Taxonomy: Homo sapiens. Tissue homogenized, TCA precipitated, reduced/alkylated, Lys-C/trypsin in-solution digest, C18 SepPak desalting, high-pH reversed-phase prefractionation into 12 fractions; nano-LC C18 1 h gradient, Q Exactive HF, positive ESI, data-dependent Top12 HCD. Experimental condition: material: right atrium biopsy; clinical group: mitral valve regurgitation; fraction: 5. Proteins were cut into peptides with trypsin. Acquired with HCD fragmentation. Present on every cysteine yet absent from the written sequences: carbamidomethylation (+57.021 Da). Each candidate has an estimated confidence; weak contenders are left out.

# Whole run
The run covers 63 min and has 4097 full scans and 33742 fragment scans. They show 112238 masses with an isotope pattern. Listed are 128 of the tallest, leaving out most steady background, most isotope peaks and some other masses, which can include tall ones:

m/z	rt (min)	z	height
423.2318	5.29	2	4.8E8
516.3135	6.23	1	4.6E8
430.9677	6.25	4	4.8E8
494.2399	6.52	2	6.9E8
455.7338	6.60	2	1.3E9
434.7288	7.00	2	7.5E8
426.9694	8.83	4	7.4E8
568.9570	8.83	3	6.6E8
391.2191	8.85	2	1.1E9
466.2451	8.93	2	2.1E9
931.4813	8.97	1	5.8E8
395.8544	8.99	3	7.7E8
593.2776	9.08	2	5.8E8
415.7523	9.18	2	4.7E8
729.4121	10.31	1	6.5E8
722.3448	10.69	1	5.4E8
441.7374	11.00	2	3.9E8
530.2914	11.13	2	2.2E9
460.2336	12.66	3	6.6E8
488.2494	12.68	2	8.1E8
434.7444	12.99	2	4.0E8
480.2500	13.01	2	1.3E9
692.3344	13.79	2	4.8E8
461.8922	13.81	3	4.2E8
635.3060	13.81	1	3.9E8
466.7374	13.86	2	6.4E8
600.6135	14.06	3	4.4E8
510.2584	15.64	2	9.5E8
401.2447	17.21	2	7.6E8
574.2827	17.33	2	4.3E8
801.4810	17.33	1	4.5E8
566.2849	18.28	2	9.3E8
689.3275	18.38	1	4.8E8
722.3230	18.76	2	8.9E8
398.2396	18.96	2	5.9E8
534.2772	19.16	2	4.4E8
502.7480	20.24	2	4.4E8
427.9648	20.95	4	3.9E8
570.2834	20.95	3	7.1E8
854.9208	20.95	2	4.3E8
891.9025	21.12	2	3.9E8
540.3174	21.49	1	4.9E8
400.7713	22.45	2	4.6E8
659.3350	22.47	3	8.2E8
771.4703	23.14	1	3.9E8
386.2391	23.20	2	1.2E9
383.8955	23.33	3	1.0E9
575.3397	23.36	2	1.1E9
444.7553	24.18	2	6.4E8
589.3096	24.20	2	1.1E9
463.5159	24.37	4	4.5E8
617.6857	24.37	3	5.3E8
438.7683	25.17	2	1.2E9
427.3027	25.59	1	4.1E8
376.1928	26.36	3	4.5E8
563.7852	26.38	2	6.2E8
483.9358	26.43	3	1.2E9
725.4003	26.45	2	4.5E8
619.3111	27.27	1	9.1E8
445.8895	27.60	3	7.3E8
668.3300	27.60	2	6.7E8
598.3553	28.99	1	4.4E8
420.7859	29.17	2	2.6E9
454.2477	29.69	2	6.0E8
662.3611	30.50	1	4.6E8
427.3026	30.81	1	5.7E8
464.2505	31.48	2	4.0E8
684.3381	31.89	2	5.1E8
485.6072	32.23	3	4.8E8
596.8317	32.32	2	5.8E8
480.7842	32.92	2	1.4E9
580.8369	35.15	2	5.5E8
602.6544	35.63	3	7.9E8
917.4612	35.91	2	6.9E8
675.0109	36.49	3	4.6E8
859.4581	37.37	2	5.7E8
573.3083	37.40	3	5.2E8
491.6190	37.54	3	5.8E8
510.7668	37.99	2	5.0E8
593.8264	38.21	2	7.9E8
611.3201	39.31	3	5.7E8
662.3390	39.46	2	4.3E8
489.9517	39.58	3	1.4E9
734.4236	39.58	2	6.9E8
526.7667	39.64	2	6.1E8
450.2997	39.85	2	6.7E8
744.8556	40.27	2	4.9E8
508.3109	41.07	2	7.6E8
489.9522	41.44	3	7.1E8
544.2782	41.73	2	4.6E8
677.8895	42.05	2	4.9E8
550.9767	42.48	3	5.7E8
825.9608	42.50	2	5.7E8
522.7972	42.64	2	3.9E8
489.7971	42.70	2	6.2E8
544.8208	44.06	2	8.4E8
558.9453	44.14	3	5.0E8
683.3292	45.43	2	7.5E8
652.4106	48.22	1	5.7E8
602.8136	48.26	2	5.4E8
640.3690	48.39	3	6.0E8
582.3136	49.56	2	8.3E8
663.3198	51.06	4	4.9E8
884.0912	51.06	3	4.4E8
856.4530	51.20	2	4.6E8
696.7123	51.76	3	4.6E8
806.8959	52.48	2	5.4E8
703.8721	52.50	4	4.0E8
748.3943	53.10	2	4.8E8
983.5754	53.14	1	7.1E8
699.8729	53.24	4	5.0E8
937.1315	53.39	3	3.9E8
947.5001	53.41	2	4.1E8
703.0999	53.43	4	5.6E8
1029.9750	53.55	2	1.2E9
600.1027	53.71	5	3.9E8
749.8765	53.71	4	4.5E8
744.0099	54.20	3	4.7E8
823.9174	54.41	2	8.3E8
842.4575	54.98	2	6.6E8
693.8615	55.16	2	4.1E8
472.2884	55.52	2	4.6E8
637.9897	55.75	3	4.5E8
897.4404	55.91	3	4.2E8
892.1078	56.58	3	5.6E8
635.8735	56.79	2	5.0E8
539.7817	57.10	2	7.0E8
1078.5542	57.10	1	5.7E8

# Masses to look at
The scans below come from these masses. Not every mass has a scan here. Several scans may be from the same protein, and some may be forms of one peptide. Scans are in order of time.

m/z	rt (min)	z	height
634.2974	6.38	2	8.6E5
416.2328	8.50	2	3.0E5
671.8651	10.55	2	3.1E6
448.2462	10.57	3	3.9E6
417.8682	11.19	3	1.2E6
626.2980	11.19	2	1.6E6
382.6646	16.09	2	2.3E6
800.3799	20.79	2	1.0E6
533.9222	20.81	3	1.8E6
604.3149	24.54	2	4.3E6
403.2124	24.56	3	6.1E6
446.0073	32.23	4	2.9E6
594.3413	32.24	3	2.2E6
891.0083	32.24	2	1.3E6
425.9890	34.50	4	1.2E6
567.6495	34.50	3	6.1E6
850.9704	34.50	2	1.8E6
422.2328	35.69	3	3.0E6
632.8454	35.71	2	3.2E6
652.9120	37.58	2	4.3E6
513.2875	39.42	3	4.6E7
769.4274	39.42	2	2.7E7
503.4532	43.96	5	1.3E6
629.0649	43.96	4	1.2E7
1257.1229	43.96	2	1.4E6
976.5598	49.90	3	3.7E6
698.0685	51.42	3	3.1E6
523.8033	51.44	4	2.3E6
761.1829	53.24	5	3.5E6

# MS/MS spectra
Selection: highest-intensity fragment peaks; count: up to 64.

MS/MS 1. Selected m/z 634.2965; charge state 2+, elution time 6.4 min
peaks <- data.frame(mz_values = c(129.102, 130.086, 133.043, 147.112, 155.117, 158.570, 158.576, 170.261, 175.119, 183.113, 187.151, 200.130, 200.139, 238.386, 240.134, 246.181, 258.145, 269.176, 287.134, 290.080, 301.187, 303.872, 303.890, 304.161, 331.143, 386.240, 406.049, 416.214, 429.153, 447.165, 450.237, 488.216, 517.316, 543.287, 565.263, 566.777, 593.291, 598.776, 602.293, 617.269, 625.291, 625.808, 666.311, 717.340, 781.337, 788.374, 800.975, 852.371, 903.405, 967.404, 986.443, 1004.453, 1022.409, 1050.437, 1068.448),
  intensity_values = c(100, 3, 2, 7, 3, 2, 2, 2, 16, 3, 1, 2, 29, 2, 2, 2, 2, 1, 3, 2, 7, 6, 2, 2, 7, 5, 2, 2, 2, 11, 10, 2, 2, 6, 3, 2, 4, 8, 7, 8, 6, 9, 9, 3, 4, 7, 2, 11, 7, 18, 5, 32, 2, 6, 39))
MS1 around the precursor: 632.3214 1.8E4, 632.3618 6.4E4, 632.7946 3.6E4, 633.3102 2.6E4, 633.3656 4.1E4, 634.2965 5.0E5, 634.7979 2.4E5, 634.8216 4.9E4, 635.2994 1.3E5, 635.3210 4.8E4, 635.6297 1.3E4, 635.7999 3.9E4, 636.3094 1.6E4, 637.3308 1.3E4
Peptide matches:
* AKTN(+0.98)ADTDGM(+15.99)VK - very strong, 99%
From: Dihydrolipoyl dehydrogenase, mitochondrial (DLD, P09622)
Assigned peaks: 129.102 -> y1-H2O, 130.086 -> y1-NH3, 147.112 -> y1, 183.113 -> b2-NH3, 200.139 -> b2, 246.181 -> y2, 301.187 -> b3, 386.240 -> y4-CH4SO, 416.214 -> b4, 450.237 -> y4, 565.263 -> y5, 566.777 -> y11-CH4SO²⁺, 598.776 -> y11²⁺, 602.293 -> precursor-CH4SO²⁺, 625.291 -> precursor-H2O²⁺, 666.311 -> y6, 717.340 -> y7-CH4SO, 781.337 -> y7, 788.374 -> y8-CH4SO, 852.371 -> y8, 903.405 -> y9-CH4SO, 967.404 -> y9, 1004.453 -> y10-CH4SO, 1022.409 -> b10, 1050.437 -> y10-H2O, 1068.448 -> y10

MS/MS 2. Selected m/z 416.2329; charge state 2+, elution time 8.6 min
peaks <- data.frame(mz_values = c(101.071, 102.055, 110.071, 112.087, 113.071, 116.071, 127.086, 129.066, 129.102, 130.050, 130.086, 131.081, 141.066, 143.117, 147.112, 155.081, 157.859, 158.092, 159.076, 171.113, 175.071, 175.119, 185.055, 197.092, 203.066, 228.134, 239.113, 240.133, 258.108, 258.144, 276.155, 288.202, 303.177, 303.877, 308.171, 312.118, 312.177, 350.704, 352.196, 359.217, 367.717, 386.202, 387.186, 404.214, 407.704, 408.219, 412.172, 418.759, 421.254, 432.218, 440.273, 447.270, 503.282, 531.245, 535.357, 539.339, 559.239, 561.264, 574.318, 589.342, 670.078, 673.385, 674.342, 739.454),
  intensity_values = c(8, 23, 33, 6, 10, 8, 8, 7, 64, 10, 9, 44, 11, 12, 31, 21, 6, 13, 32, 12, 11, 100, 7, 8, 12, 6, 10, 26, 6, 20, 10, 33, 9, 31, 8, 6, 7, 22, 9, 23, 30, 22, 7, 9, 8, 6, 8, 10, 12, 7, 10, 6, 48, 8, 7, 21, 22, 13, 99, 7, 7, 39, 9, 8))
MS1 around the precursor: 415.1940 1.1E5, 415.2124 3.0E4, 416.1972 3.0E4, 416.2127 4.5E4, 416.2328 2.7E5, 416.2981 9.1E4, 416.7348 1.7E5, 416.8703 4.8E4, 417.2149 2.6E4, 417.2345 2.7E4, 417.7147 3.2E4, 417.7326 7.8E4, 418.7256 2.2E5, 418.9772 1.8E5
Peptide matches:
* GTVAVQEK - very strong, 99%
From: Protein NEDD1 (NEDD1, Q8NHV4)
Assigned peaks: 101.071 -> immonium Q, 102.055 -> immonium E, 129.102 -> y1-H2O, 130.086 -> y1-NH3, 131.081 -> a2, 141.066 -> b2-H2O, 147.112 -> y1, 159.076 -> b2, 240.133 -> b3-H2O, 258.144 -> b3, 276.155 -> y2, 386.202 -> y3-H2O, 387.186 -> y3-NH3, 404.214 -> y3, 503.282 -> y4, 574.318 -> y5, 673.385 -> y6

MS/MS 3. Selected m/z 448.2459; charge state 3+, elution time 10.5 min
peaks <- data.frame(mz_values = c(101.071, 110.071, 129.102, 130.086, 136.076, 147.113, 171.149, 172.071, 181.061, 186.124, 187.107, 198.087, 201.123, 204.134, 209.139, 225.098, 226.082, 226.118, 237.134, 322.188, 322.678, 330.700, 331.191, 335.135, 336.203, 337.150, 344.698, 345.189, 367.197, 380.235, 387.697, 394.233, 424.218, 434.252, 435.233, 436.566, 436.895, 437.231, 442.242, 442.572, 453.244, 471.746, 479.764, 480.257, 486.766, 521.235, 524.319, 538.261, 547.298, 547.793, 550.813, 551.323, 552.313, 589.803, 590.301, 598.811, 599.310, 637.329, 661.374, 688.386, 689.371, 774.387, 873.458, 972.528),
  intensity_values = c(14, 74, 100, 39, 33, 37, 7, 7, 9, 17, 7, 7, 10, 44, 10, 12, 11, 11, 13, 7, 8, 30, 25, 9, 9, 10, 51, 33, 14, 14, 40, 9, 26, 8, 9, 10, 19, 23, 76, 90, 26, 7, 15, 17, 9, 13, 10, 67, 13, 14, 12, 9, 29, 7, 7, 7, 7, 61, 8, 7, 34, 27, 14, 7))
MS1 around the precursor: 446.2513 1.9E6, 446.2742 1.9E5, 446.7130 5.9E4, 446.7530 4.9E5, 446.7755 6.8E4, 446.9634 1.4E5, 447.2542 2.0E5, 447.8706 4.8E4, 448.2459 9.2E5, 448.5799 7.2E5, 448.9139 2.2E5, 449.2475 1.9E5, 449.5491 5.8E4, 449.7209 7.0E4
Peptide matches:
* QNKVVHVNGYGK - very strong, 99%
From: Dihydrolipoyl dehydrogenase, mitochondrial (DLD, P09622)
Assigned peaks: 101.071 -> a1, 110.071 -> immonium H, 129.102 -> y1-H2O, 130.086 -> y1-NH3, 136.076 -> immonium Y, 147.113 -> y1, 172.071 -> internal NG, 186.124 -> y2-H2O, 187.107 -> y2-NH3, 204.134 -> y2, 209.139 -> internal VH-CO, 225.098 -> b2-H2O, 226.082 -> b2-NH3, 237.134 -> internal VH, 335.135 -> internal NGY, 336.203 -> internal VVH, 344.698 -> b6-H2O²⁺, 345.189 -> b6-NH3²⁺, 367.197 -> y3, 387.697 -> y7²⁺, 394.233 -> b7-H2O²⁺, 424.218 -> y4, 437.231 -> y8²⁺, 442.242 -> precursor-H2O³⁺, 442.572 -> precursor-NH3³⁺, 453.244 -> b4-NH3, 479.764 -> b9-H2O²⁺, 480.257 -> b9-NH3²⁺, 486.766 -> y9²⁺, 521.235 -> y5-NH3, 538.261 -> y5, 550.813 -> y10²⁺, 552.313 -> b5-NH3, 589.803 -> b11-H2O²⁺, 590.301 -> b11-NH3²⁺, 598.811 -> b11²⁺, 599.310 -> b11²⁺ iso1, 637.329 -> y6, 688.386 -> b6-H2O, 689.371 -> b6-NH3, 774.387 -> y7, 873.458 -> y8, 972.528 -> y9

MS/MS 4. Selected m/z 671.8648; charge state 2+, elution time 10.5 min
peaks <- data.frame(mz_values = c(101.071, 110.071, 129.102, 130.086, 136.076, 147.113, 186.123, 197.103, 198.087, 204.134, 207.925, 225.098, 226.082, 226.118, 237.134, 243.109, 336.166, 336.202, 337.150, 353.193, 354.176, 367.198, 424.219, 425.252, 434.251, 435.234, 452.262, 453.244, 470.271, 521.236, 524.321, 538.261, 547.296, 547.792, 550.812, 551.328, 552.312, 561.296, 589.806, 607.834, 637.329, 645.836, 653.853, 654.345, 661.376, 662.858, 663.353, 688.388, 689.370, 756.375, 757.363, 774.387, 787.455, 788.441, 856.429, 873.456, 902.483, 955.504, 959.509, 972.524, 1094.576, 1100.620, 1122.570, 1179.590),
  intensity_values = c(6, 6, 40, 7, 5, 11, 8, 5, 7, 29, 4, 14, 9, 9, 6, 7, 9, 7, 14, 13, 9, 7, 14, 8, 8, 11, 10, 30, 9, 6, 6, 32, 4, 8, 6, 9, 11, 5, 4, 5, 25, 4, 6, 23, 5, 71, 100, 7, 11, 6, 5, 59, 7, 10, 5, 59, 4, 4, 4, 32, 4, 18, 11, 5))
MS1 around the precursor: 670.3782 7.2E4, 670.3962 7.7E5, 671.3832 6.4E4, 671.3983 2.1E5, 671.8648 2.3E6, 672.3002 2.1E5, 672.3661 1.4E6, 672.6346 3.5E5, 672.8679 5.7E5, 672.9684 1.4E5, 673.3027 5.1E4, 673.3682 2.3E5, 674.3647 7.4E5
The same neutral mass as scan 3, in a different charge state and at about the same time. Recurring here: scan 3's y3, y4, y5, y6, y7, y8, y9 and y10²⁺.
Peptide matches:
* QNKVVHVNGYGK - very strong, 99%
From: Dihydrolipoyl dehydrogenase, mitochondrial (DLD, P09622)
Assigned peaks: 101.071 -> a1, 110.071 -> immonium H, 129.102 -> y1-H2O, 130.086 -> y1-NH3, 136.076 -> immonium Y, 147.113 -> y1, 186.123 -> y2-H2O, 204.134 -> y2, 225.098 -> b2-H2O, 226.082 -> b2-NH3, 237.134 -> internal VH, 243.109 -> b2, 336.202 -> internal VVH, 353.193 -> b3-H2O, 354.176 -> b3-NH3, 367.198 -> y3, 424.219 -> y4, 452.262 -> b4-H2O, 453.244 -> b4-NH3, 470.271 -> b4, 521.236 -> y5-NH3, 538.261 -> y5, 550.812 -> y10²⁺, 551.328 -> b5-H2O, 552.312 -> b5-NH3, 561.296 -> b10-H2O²⁺, 589.806 -> b11-H2O²⁺, 607.834 -> y11²⁺, 637.329 -> y6, 662.858 -> precursor-H2O²⁺, 663.353 -> precursor-NH3²⁺, 688.388 -> b6-H2O, 689.370 -> b6-NH3, 757.363 -> y7-NH3, 774.387 -> y7, 787.455 -> b7-H2O, 788.441 -> b7-NH3, 856.429 -> y8-NH3, 873.456 -> y8, 902.483 -> b8-NH3, 955.504 -> y9-NH3, 959.509 -> b9-NH3, 972.524 -> y9, 1100.620 -> y10, 1122.570 -> b10-NH3, 1179.590 -> b11-NH3

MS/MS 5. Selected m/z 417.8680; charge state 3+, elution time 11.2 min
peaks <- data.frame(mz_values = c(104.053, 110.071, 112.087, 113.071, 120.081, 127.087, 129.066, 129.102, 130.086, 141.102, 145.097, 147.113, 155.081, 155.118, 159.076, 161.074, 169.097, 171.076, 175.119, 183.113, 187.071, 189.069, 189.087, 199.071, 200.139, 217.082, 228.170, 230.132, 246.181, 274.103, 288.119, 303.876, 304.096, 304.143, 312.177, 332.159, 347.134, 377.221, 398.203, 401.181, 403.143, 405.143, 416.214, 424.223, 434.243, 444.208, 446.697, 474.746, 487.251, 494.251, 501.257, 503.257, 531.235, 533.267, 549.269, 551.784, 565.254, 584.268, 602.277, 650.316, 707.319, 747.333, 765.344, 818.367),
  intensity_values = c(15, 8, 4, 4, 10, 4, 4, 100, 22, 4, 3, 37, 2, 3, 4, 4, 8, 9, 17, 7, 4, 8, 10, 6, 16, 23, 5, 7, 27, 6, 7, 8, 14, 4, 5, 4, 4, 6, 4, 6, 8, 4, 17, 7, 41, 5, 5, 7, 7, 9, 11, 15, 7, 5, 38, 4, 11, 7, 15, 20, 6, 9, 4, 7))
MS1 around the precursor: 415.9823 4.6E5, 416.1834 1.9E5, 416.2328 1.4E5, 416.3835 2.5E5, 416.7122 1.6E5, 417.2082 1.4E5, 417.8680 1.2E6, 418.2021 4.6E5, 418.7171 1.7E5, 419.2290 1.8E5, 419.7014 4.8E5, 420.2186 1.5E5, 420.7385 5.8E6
Relative to scan 1, the neutral mass is about 16.00 Da lighter. Recurring here: that scan's b2, b4, y1 and y2. Shifted by that mass: scan 1's y4 to 434.243, y5 to 549.269, y6 to 650.316, y7 to 765.344.
Peptide matches:
* AKTN(+0.98)ADTDGMVK - very strong, 98%
From: Dihydrolipoyl dehydrogenase, mitochondrial (DLD, P09622)
Assigned peaks: 104.053 -> immonium M, 129.102 -> y1-H2O, 130.086 -> y1-NH3, 147.113 -> y1, 159.076 -> internal N(+0.98)A-CO, 161.074 -> internal GM-CO, 183.113 -> b2-NH3, 187.071 -> internal N(+0.98)A, 189.069 -> internal GM, 189.087 -> internal TN(+0.98)-CO, 199.071 -> internal TN(+0.98)-H2O, 200.139 -> b2, 217.082 -> internal TN(+0.98), 228.170 -> y2-H2O, 246.181 -> y2, 274.103 -> internal TDG, 288.119 -> internal TN(+0.98)A, 304.096 -> internal DGM, 377.221 -> y3, 398.203 -> b4-H2O, 403.143 -> internal TN(+0.98)AD, 405.143 -> internal TDGM, 416.214 -> b4, 434.243 -> y4, 487.251 -> b5, 549.269 -> y5, 584.268 -> b6-H2O, 602.277 -> b6, 650.316 -> y6, 747.333 -> y7-H2O, 765.344 -> y7

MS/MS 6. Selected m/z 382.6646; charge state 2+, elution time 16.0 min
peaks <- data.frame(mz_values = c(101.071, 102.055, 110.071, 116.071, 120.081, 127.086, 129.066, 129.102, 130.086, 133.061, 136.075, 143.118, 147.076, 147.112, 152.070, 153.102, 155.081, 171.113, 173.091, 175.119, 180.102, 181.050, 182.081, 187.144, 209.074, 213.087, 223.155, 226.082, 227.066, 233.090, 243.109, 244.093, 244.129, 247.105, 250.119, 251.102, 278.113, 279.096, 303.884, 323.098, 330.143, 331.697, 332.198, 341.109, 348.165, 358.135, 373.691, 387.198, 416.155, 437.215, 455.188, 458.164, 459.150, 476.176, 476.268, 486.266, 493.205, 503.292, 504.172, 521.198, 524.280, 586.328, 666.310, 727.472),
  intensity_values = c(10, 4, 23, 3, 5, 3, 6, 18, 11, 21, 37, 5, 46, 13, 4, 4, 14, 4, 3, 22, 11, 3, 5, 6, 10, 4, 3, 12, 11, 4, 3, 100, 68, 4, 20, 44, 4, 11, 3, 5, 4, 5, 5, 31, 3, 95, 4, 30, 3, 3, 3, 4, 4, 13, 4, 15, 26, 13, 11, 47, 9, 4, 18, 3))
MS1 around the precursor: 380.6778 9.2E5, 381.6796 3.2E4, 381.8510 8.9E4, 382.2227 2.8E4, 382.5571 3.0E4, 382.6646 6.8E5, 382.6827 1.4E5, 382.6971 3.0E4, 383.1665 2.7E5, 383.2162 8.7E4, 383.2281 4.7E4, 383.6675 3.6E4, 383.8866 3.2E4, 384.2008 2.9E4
Peptide matches: none found

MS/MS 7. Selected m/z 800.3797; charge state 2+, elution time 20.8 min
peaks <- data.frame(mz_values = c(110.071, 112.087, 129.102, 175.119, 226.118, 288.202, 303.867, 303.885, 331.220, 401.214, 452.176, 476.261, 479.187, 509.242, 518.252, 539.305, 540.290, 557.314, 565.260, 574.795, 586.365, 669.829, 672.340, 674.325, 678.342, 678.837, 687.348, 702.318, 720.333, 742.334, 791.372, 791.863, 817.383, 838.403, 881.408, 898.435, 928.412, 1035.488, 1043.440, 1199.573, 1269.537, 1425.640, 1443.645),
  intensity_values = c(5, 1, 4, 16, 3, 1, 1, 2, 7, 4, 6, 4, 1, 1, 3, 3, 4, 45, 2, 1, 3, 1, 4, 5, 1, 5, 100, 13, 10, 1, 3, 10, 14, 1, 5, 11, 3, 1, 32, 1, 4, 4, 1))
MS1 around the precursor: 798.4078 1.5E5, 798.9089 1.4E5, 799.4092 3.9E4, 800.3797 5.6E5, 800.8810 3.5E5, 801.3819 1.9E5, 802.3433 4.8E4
Peptide matches:
* (-17.03)-QDPQLHPEDPERR - very strong, 99%
From: Large ribosomal subunit protein bL28m (MRPL28, Q13084)
Assigned peaks: 110.071 -> immonium H, 112.087 -> immonium R-NH3, 175.119 -> y1, 226.118 -> internal PQ, 331.220 -> y2, 452.176 -> b4, 476.261 -> internal PQLH, 479.187 -> internal HPED, 509.242 -> y8-H2O²⁺, 518.252 -> y8²⁺, 539.305 -> y4-H2O, 540.290 -> y4-NH3, 557.314 -> y4, 565.260 -> b5, 574.795 -> y9²⁺, 672.340 -> y5, 674.325 -> a6, 678.342 -> y11-H2O²⁺, 678.837 -> y11-NH3²⁺, 687.348 -> y11²⁺, 702.318 -> b6, 791.372 -> precursor-H2O²⁺, 791.863 -> precursor-NH3²⁺, 881.408 -> y7-NH3, 898.435 -> y7, 928.412 -> b8, 1035.488 -> y8, 1043.440 -> b9, 1269.537 -> b11, 1425.640 -> b12

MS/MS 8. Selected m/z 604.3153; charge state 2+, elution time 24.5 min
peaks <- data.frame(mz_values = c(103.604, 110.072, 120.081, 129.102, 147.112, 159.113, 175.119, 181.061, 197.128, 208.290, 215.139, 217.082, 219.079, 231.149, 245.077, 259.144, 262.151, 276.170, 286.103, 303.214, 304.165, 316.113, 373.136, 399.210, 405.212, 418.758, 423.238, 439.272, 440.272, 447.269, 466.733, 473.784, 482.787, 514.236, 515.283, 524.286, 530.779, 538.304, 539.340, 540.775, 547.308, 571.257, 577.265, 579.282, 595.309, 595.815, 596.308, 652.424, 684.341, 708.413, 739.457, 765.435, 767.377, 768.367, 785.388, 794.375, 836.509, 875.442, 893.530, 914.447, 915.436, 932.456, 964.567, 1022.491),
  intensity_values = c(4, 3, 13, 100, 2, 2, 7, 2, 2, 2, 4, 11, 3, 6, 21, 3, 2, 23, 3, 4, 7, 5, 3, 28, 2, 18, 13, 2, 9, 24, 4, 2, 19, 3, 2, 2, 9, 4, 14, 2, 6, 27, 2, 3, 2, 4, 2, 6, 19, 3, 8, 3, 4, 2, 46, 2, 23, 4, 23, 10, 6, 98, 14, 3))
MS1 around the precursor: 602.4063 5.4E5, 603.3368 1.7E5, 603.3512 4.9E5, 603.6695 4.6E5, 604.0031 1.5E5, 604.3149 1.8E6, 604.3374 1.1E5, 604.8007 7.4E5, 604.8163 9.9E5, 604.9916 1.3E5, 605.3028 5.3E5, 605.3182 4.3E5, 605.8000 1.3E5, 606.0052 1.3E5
Peptide matches:
* FKFTIGDHSR - very strong, 99%
From: WD repeat-containing protein 1 (WDR1, O75083)
Assigned peaks: 110.072 -> immonium H, 120.081 -> immonium F, 175.119 -> y1, 197.128 -> internal TI-H2O, 215.139 -> internal TI, 259.144 -> b2-NH3, 262.151 -> y2, 276.170 -> b2, 399.210 -> y3, 405.212 -> b7²⁺, 423.238 -> b3, 466.733 -> y8²⁺, 514.236 -> y4, 524.286 -> b4, 530.779 -> y9²⁺, 571.257 -> y5, 595.309 -> precursor-H2O²⁺, 684.341 -> y6, 767.377 -> y7-H2O, 768.367 -> y7-NH3, 785.388 -> y7, 914.447 -> y8-H2O, 915.436 -> y8-NH3, 932.456 -> y8

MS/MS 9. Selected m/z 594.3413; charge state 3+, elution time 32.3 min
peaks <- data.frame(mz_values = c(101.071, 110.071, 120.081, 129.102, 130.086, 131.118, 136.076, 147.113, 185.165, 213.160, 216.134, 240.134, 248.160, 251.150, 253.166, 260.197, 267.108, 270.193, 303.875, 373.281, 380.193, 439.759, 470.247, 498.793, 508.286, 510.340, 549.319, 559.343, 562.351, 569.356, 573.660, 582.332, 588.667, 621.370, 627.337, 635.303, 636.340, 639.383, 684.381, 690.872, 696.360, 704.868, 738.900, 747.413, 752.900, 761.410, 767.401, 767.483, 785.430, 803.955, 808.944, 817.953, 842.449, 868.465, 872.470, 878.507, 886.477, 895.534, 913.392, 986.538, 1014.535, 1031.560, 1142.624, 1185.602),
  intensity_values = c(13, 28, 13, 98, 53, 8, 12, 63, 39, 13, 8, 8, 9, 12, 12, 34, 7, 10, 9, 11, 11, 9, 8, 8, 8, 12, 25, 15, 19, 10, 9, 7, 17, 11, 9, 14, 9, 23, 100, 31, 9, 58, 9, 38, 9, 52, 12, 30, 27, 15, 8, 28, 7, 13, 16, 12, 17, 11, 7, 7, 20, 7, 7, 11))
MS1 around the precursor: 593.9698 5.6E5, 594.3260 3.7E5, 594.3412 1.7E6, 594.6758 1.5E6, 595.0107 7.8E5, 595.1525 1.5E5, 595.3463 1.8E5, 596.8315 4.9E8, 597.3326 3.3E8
Peptide matches:
* LRIWDTTQKEHLLK - very strong, 99%
From: WD repeat-containing protein 1 (WDR1, O75083)
Assigned peaks: 101.071 -> immonium Q, 110.071 -> immonium H, 129.102 -> y1-H2O, 130.086 -> y1-NH3, 147.113 -> y1, 251.150 -> internal HL, 253.166 -> b2-NH3, 260.197 -> y2, 267.108 -> internal EH, 270.193 -> b2, 373.281 -> y3, 380.193 -> internal EHL, 439.759 -> y7-NH3²⁺, 498.793 -> y8²⁺, 508.286 -> internal KEHL, 510.340 -> y4, 549.319 -> y9²⁺, 569.356 -> b4, 588.667 -> precursor-NH3³⁺, 621.370 -> y5-H2O, 627.337 -> b10-H2O²⁺, 636.340 -> b10²⁺, 639.383 -> y5, 684.381 -> b5, 690.872 -> y11-H2O²⁺, 696.360 -> b11-NH3²⁺, 704.868 -> b11²⁺, 747.413 -> y12-H2O²⁺, 752.900 -> b12-NH3²⁺, 761.410 -> b12²⁺, 767.483 -> y6, 785.430 -> b6, 808.944 -> b13-H2O²⁺, 817.953 -> b13²⁺, 868.465 -> b7-H2O, 878.507 -> y7-NH3, 886.477 -> b7, 895.534 -> y7, 986.538 -> a8, 1014.535 -> b8, 1142.624 -> b9

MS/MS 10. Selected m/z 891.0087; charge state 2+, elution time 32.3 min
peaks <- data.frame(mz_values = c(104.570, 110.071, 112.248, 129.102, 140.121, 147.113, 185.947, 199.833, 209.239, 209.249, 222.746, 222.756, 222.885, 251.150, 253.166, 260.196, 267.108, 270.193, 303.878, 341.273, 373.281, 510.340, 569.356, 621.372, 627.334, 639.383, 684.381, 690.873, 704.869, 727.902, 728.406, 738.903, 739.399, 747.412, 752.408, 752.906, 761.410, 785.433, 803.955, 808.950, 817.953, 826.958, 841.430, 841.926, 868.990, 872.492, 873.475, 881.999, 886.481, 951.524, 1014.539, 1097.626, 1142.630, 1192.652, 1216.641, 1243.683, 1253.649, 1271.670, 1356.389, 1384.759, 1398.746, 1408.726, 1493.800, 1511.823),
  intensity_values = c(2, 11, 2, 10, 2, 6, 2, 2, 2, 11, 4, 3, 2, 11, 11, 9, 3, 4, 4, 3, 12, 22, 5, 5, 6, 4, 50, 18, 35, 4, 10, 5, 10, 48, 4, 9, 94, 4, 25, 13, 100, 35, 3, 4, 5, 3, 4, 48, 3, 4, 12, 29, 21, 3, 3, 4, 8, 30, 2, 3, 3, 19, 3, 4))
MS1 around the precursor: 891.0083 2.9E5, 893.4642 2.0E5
The same neutral mass as scan 9, at another charge and at about the same time. Recurring here: scan 9's b11²⁺, b12²⁺, b13²⁺, y1, y2, y3, y4 and y5.
Peptide matches:
* LRIWDTTQKEHLLK - very strong, 99%
From: WD repeat-containing protein 1 (WDR1, O75083)
Assigned peaks: 110.071 -> immonium H, 129.102 -> y1-H2O, 147.113 -> y1, 251.150 -> internal HL, 253.166 -> b2-NH3, 260.196 -> y2, 267.108 -> internal EH, 270.193 -> b2, 373.281 -> y3, 510.340 -> y4, 569.356 -> b4, 621.372 -> y5-H2O, 627.334 -> b10-H2O²⁺, 639.383 -> y5, 684.381 -> b5, 690.873 -> y11-H2O²⁺, 704.869 -> b11²⁺, 747.412 -> y12-H2O²⁺, 752.408 -> b12-H2O²⁺, 752.906 -> b12-NH3²⁺, 761.410 -> b12²⁺, 785.433 -> b6, 808.950 -> b13-H2O²⁺, 817.953 -> b13²⁺, 881.999 -> precursor-H2O²⁺, 886.481 -> b7, 1014.539 -> b8, 1097.626 -> y9, 1142.630 -> b9, 1243.683 -> a10, 1271.670 -> b10, 1398.746 -> y11, 1408.726 -> b11, 1493.800 -> y12-H2O, 1511.823 -> y12

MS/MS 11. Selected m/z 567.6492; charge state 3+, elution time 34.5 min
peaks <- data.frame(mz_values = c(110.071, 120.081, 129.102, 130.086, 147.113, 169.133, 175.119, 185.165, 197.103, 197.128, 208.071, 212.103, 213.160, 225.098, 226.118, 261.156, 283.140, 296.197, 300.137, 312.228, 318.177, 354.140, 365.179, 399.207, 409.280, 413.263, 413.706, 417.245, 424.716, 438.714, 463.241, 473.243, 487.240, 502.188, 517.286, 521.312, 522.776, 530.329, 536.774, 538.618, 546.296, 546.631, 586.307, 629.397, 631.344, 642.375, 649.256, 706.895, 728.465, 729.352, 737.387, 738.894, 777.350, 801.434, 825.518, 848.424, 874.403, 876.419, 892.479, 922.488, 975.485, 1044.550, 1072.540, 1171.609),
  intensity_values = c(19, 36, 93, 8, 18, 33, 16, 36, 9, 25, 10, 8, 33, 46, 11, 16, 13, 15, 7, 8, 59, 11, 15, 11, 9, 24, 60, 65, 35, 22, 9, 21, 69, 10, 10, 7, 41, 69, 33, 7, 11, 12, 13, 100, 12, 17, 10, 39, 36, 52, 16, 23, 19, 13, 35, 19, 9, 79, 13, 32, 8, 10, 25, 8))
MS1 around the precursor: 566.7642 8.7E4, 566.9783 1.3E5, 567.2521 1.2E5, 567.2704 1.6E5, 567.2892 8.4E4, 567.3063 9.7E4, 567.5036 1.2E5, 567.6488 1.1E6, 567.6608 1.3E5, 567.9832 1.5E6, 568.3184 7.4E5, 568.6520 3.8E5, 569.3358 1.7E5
Peptide matches:
* VKDRDDFPVVLVGNK - very strong, 99%
From: Ras-related protein R-Ras (RRAS, P10301)
Assigned peaks: 120.081 -> immonium F, 129.102 -> y1-H2O, 130.086 -> y1-NH3, 147.113 -> y1, 169.133 -> internal PV-CO, 185.165 -> internal VL-CO, 197.128 -> internal PV, 213.160 -> internal VL, 261.156 -> y2, 296.197 -> internal PVV, 312.228 -> internal VVL, 318.177 -> y3, 365.179 -> b6²⁺, 409.280 -> internal PVVL, 413.263 -> y8²⁺, 417.245 -> y4, 438.714 -> b7²⁺, 487.240 -> b8²⁺, 502.188 -> internal DRDD, 530.329 -> y5, 536.774 -> b9²⁺, 586.307 -> b10²⁺, 629.397 -> y6, 728.465 -> y7, 729.352 -> b6, 737.387 -> y13²⁺, 801.434 -> y14²⁺, 825.518 -> y8, 848.424 -> a7, 876.419 -> b7, 1044.550 -> a9, 1072.540 -> b9, 1171.609 -> b10

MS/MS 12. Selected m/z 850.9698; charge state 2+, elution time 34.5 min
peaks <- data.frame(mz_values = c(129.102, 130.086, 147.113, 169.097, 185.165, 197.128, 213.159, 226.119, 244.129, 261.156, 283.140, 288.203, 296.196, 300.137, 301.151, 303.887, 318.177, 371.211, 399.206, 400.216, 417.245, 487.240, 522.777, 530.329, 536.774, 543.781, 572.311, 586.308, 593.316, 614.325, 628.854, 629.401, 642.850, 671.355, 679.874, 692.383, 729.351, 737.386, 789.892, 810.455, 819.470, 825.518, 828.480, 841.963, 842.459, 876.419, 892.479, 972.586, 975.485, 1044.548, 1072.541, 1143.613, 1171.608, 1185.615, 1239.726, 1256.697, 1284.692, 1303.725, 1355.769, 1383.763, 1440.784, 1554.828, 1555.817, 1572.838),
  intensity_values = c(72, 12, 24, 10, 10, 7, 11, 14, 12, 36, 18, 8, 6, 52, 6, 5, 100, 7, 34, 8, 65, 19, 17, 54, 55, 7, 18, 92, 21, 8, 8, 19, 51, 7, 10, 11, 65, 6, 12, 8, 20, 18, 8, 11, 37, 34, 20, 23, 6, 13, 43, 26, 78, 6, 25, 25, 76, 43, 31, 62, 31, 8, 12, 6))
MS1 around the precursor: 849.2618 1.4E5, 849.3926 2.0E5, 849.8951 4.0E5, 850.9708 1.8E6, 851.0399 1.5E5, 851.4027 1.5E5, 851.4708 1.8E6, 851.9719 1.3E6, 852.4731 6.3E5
Same neutral mass as scan 11, in a different charge state and at about the same time. Shared peaks include that scan's y1, y2, y3, y4, y5, y6, y8 and y13²⁺.
Peptide matches:
* VKDRDDFPVVLVGNK - very strong, 99%
From: Ras-related protein R-Ras (RRAS, P10301)
Assigned peaks: 129.102 -> y1-H2O, 130.086 -> y1-NH3, 147.113 -> y1, 185.165 -> internal VL-CO, 197.128 -> internal PV, 213.159 -> internal VL, 244.129 -> y2-NH3, 261.156 -> y2, 296.196 -> internal PVV, 301.151 -> y3-NH3, 318.177 -> y3, 400.216 -> y4-NH3, 417.245 -> y4, 487.240 -> b8²⁺, 530.329 -> y5, 536.774 -> b9²⁺, 586.308 -> b10²⁺, 593.316 -> y11-NH3²⁺, 614.325 -> b5, 629.401 -> y6, 642.850 -> b11²⁺, 671.355 -> y12-NH3²⁺, 679.874 -> y12²⁺, 692.383 -> b12²⁺, 729.351 -> b6, 737.386 -> y13²⁺, 825.518 -> y8, 841.963 -> precursor-H2O²⁺, 842.459 -> precursor-NH3²⁺, 876.419 -> b7, 972.586 -> y9, 1044.548 -> a9, 1072.541 -> b9, 1143.613 -> a10, 1171.608 -> b10, 1185.615 -> y11-NH3, 1256.697 -> a11, 1284.692 -> b11, 1355.769 -> a12, 1383.763 -> b12, 1440.784 -> b13, 1554.828 -> b14

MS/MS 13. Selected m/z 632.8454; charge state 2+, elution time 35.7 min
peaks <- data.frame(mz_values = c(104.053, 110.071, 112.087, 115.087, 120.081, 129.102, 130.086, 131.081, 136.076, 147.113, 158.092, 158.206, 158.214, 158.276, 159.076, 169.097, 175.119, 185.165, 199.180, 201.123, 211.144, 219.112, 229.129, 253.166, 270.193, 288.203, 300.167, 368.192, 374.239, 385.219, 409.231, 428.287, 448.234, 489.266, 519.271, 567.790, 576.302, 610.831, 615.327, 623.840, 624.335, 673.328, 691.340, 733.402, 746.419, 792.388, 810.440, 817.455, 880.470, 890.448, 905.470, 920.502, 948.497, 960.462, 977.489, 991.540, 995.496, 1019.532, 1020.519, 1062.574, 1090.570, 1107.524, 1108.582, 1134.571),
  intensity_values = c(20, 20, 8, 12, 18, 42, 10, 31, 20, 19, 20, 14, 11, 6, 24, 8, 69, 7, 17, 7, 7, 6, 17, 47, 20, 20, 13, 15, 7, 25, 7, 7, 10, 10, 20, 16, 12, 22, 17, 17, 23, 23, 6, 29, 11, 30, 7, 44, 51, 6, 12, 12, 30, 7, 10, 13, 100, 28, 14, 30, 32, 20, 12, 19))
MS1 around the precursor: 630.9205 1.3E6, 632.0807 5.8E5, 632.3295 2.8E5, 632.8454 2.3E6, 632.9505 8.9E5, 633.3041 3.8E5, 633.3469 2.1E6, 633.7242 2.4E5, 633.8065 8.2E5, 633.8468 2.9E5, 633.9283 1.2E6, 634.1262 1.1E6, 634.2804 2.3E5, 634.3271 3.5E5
Peptide matches:
* LRDFTLAMAAR - very strong, 99%
From: Olfactomedin-like protein 3 (OLFML3, Q9NRN5)
Assigned peaks: 104.053 -> immonium M, 112.087 -> immonium R-NH3, 120.081 -> immonium F, 158.092 -> y1-NH3, 175.119 -> y1, 229.129 -> y2-NH3, 253.166 -> b2-NH3, 270.193 -> b2, 300.167 -> y3-NH3, 368.192 -> b3-NH3, 385.219 -> b3, 409.231 -> b7²⁺, 448.234 -> y4, 519.271 -> y5, 567.790 -> y10-NH3²⁺, 576.302 -> y10²⁺, 615.327 -> b5-H2O, 623.840 -> precursor-H2O²⁺, 624.335 -> precursor-NH3²⁺, 733.402 -> y7, 746.419 -> b6, 817.455 -> b7, 880.470 -> y8, 920.502 -> a8, 948.497 -> b8, 977.489 -> y9-H2O, 991.540 -> a9, 995.496 -> y9, 1019.532 -> b9, 1062.574 -> a10, 1090.570 -> b10, 1134.571 -> y10-NH3

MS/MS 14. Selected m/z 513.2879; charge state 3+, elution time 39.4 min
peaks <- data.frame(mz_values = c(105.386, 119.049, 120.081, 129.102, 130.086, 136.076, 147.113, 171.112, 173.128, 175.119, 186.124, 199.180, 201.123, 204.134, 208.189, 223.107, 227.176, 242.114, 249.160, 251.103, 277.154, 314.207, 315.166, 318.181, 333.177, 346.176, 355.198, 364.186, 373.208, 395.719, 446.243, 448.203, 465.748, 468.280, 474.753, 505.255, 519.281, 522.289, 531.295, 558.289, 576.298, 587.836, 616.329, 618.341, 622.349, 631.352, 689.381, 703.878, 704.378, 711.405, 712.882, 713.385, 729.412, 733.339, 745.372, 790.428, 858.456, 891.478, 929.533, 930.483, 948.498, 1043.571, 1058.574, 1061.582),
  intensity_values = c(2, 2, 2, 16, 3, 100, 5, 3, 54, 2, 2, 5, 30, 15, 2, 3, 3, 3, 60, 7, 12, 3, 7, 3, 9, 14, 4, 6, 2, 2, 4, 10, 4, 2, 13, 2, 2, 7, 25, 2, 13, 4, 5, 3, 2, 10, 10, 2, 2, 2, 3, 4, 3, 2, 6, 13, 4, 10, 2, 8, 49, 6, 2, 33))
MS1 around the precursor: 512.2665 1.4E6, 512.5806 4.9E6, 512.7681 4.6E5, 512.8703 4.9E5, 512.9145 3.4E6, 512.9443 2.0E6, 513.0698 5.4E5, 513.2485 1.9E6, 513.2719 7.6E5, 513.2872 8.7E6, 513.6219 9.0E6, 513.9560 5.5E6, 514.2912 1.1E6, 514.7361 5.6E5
Peptide matches:
* LYSILGTTLKDEGK - very strong, 99%
From: WD repeat-containing protein 1 (WDR1, O75083)
Assigned peaks: 129.102 -> y1-H2O, 130.086 -> y1-NH3, 136.076 -> immonium Y, 147.113 -> y1, 171.112 -> internal LG, 173.128 -> internal SI-CO, 186.124 -> y2-H2O, 199.180 -> internal IL-CO, 201.123 -> internal SI, 204.134 -> y2, 223.107 -> internal YS-CO, 227.176 -> internal IL, 249.160 -> a2, 251.103 -> internal YS, 277.154 -> b2, 314.207 -> internal SIL, 315.166 -> y3-H2O, 333.177 -> y3, 346.176 -> b3-H2O, 364.186 -> b3, 373.208 -> internal LGTT, 395.719 -> y7²⁺, 446.243 -> y8²⁺, 448.203 -> y4, 465.748 -> y9-H2O²⁺, 474.753 -> y9²⁺, 522.289 -> y10-H2O²⁺, 531.295 -> y10²⁺, 558.289 -> y5-H2O, 576.298 -> y5, 587.836 -> y11²⁺, 622.349 -> y12-H2O²⁺, 631.352 -> y12²⁺, 689.381 -> y6, 703.878 -> y13-H2O²⁺, 704.378 -> y13-H2O²⁺ iso1, 712.882 -> y13²⁺, 713.385 -> y13²⁺ iso1, 790.428 -> y7, 891.478 -> y8, 930.483 -> y9-H2O, 948.498 -> y9, 1043.571 -> y10-H2O, 1061.582 -> y10

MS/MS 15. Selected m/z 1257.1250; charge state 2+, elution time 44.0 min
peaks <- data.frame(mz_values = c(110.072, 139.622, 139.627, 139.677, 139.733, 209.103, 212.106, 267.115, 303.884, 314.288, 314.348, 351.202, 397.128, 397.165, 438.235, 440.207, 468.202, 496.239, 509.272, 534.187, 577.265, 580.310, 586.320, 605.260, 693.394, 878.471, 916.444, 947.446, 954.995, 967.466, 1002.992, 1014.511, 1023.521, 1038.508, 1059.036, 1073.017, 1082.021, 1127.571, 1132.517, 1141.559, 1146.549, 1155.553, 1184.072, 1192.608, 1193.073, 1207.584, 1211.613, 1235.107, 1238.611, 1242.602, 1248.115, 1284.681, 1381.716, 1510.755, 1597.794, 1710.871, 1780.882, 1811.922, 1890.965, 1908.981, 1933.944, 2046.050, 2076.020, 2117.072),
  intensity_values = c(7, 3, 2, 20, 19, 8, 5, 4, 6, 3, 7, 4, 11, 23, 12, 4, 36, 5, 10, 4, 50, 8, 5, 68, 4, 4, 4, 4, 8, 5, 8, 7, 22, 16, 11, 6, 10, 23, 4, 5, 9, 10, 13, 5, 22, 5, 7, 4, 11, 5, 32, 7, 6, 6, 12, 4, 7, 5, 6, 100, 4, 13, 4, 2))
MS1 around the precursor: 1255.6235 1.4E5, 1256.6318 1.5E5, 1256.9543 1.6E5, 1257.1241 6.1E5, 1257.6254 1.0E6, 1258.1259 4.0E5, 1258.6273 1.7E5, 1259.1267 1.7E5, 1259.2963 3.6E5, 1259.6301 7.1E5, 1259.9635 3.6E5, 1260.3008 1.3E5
Peptide matches:
* VCHAHPTLSEAFREANLAASFGK - very strong, 99%
From: Dihydrolipoyl dehydrogenase, mitochondrial (DLD, P09622)
Assigned peaks: 110.072 -> immonium H, 209.103 -> internal HA, 351.202 -> y3, 397.165 -> b3, 438.235 -> y4, 440.207 -> a4, 468.202 -> b4, 509.272 -> y5, 577.265 -> a5, 580.310 -> y6, 605.260 -> b5, 693.394 -> y7, 878.471 -> y9, 916.444 -> b8, 954.995 -> y18²⁺, 967.466 -> b17²⁺, 1002.992 -> b18²⁺, 1014.511 -> y19-H2O²⁺, 1023.521 -> y19²⁺, 1038.508 -> b19²⁺, 1059.036 -> y20²⁺, 1073.017 -> b20-H2O²⁺, 1082.021 -> b20²⁺, 1127.571 -> y21²⁺, 1132.517 -> b10, 1146.549 -> b21-H2O²⁺, 1155.553 -> b21²⁺, 1184.072 -> b22²⁺, 1207.584 -> y22²⁺, 1248.115 -> precursor-H2O²⁺, 1381.716 -> y13, 1510.755 -> y14, 1597.794 -> y15, 1710.871 -> y16, 1811.922 -> y17, 1890.965 -> y18-H2O, 1908.981 -> y18, 1933.944 -> b17, 2046.050 -> y19, 2076.020 -> b19, 2117.072 -> y20

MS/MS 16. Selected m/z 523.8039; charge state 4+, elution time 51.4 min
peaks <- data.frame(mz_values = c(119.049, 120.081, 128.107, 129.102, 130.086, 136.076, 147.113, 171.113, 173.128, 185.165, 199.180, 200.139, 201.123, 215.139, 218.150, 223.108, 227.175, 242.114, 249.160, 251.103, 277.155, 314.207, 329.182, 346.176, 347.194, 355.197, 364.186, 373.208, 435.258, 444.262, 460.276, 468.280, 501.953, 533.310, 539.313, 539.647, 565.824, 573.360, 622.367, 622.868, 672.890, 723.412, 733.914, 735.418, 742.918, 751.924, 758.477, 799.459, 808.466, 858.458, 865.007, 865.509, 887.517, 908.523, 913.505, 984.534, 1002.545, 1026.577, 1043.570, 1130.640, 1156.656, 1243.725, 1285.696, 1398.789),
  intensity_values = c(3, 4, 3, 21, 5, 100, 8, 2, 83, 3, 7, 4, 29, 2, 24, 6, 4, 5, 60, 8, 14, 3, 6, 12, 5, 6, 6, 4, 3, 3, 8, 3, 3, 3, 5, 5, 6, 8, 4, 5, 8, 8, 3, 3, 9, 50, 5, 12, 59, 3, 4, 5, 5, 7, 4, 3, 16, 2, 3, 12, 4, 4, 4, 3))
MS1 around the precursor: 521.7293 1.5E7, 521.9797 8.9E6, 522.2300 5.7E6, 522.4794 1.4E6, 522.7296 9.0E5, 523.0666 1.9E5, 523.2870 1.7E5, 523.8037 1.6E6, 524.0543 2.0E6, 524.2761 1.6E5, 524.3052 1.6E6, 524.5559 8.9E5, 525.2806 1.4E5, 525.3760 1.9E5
Compared with scan 14, the neutral mass is about 554.34 Da heavier. The peaks in common include that scan's b2, b3 and y1. Moved by the same mass: scan 14's y2 to 758.477 (y7 here), y3 to 887.517 (y8 here), y4 to 1002.545 (y9 here), y5 to 1130.640 (y10 here), y6 to 1243.725 (y11 here).
Peptide matches:
* LYSILGTTLKDEGKLLEAK - very strong, 99%
From: WD repeat-containing protein 1 (WDR1, O75083)
Assigned peaks: 129.102 -> y1-H2O, 130.086 -> y1-NH3, 136.076 -> immonium Y, 147.113 -> y1, 171.113 -> internal LG, 199.180 -> internal IL-CO, 200.139 -> y2-H2O, 201.123 -> y2-NH3, 215.139 -> internal TL, 218.150 -> y2, 223.108 -> internal YS-CO, 227.175 -> internal IL, 249.160 -> a2, 251.103 -> internal YS, 277.155 -> b2, 314.207 -> internal SIL, 329.182 -> y3-H2O, 346.176 -> b3-H2O, 347.194 -> y3, 364.186 -> b3, 373.208 -> internal LGTT, 435.258 -> y8-H2O²⁺, 444.262 -> y8²⁺, 460.276 -> y4, 539.313 -> y15³⁺, 539.647 -> y15³⁺ iso1, 565.824 -> y10²⁺, 573.360 -> y5, 622.367 -> y11²⁺, 622.868 -> y11²⁺ iso1, 672.890 -> y12²⁺, 723.412 -> y13²⁺, 742.918 -> y14-H2O²⁺, 751.924 -> y14²⁺, 758.477 -> y7, 799.459 -> y15-H2O²⁺, 808.466 -> y15²⁺, 865.007 -> y16²⁺, 865.509 -> y16²⁺ iso1, 887.517 -> y8, 908.523 -> y17²⁺, 984.534 -> y9-H2O, 1002.545 -> y9, 1130.640 -> y10, 1243.725 -> y11

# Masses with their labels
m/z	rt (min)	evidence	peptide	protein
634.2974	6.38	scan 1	AKTN(+0.98)ADTDGM(+15.99)VK	DLD
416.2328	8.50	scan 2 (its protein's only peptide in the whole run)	GTVAVQEK	NEDD1 (rests on one peptide)
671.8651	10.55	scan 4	QNKVVHVNGYGK	DLD
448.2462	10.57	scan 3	QNKVVHVNGYGK	DLD
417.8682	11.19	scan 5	AKTN(+0.98)ADTDGMVK	DLD
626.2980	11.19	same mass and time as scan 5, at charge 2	AKTN(+0.98)ADTDGMVK	DLD
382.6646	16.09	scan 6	not assigned	-
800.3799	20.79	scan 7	(-17.03)-QDPQLHPEDPERR	MRPL28
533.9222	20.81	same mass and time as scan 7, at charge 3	(-17.03)-QDPQLHPEDPERR	MRPL28
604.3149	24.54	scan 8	FKFTIGDHSR	WDR1
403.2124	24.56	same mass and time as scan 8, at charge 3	FKFTIGDHSR	WDR1
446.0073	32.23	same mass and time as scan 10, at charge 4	LRIWDTTQKEHLLK	WDR1
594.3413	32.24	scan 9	LRIWDTTQKEHLLK	WDR1
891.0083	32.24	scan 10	LRIWDTTQKEHLLK	WDR1
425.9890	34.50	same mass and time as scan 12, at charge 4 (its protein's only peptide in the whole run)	VKDRDDFPVVLVGNK	RRAS (rests on one peptide)
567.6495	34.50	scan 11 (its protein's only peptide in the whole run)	VKDRDDFPVVLVGNK	RRAS (rests on one peptide)
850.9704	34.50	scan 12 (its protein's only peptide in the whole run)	VKDRDDFPVVLVGNK	RRAS (rests on one peptide)
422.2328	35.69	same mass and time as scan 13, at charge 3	LRDFTLAMAAR	OLFML3
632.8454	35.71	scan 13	LRDFTLAMAAR	OLFML3
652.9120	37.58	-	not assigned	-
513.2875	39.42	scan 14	LYSILGTTLKDEGK	WDR1
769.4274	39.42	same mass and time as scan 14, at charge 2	LYSILGTTLKDEGK	WDR1
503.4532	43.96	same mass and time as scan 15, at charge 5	VCHAHPTLSEAFREANLAASFGK	DLD
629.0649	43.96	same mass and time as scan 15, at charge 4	VCHAHPTLSEAFREANLAASFGK	DLD
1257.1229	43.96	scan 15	VCHAHPTLSEAFREANLAASFGK	DLD
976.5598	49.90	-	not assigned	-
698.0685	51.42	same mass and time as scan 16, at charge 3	LYSILGTTLKDEGKLLEAK	WDR1
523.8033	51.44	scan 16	LYSILGTTLKDEGKLLEAK	WDR1
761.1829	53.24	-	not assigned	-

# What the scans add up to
- Scans 1, 3, 4, 5 and 15: 3 peptides of Dihydrolipoyl dehydrogenase, mitochondrial (DLD, P09622). These scans cover residues 144-155, 429-440 and 483-505 of its 509 residues.
- Scans 8, 9, 10, 14 and 16: 4 peptides of WD repeat-containing protein 1 (WDR1, O75083). These scans cover residues 82-95, 181-190 and 471-489 of its 606 residues.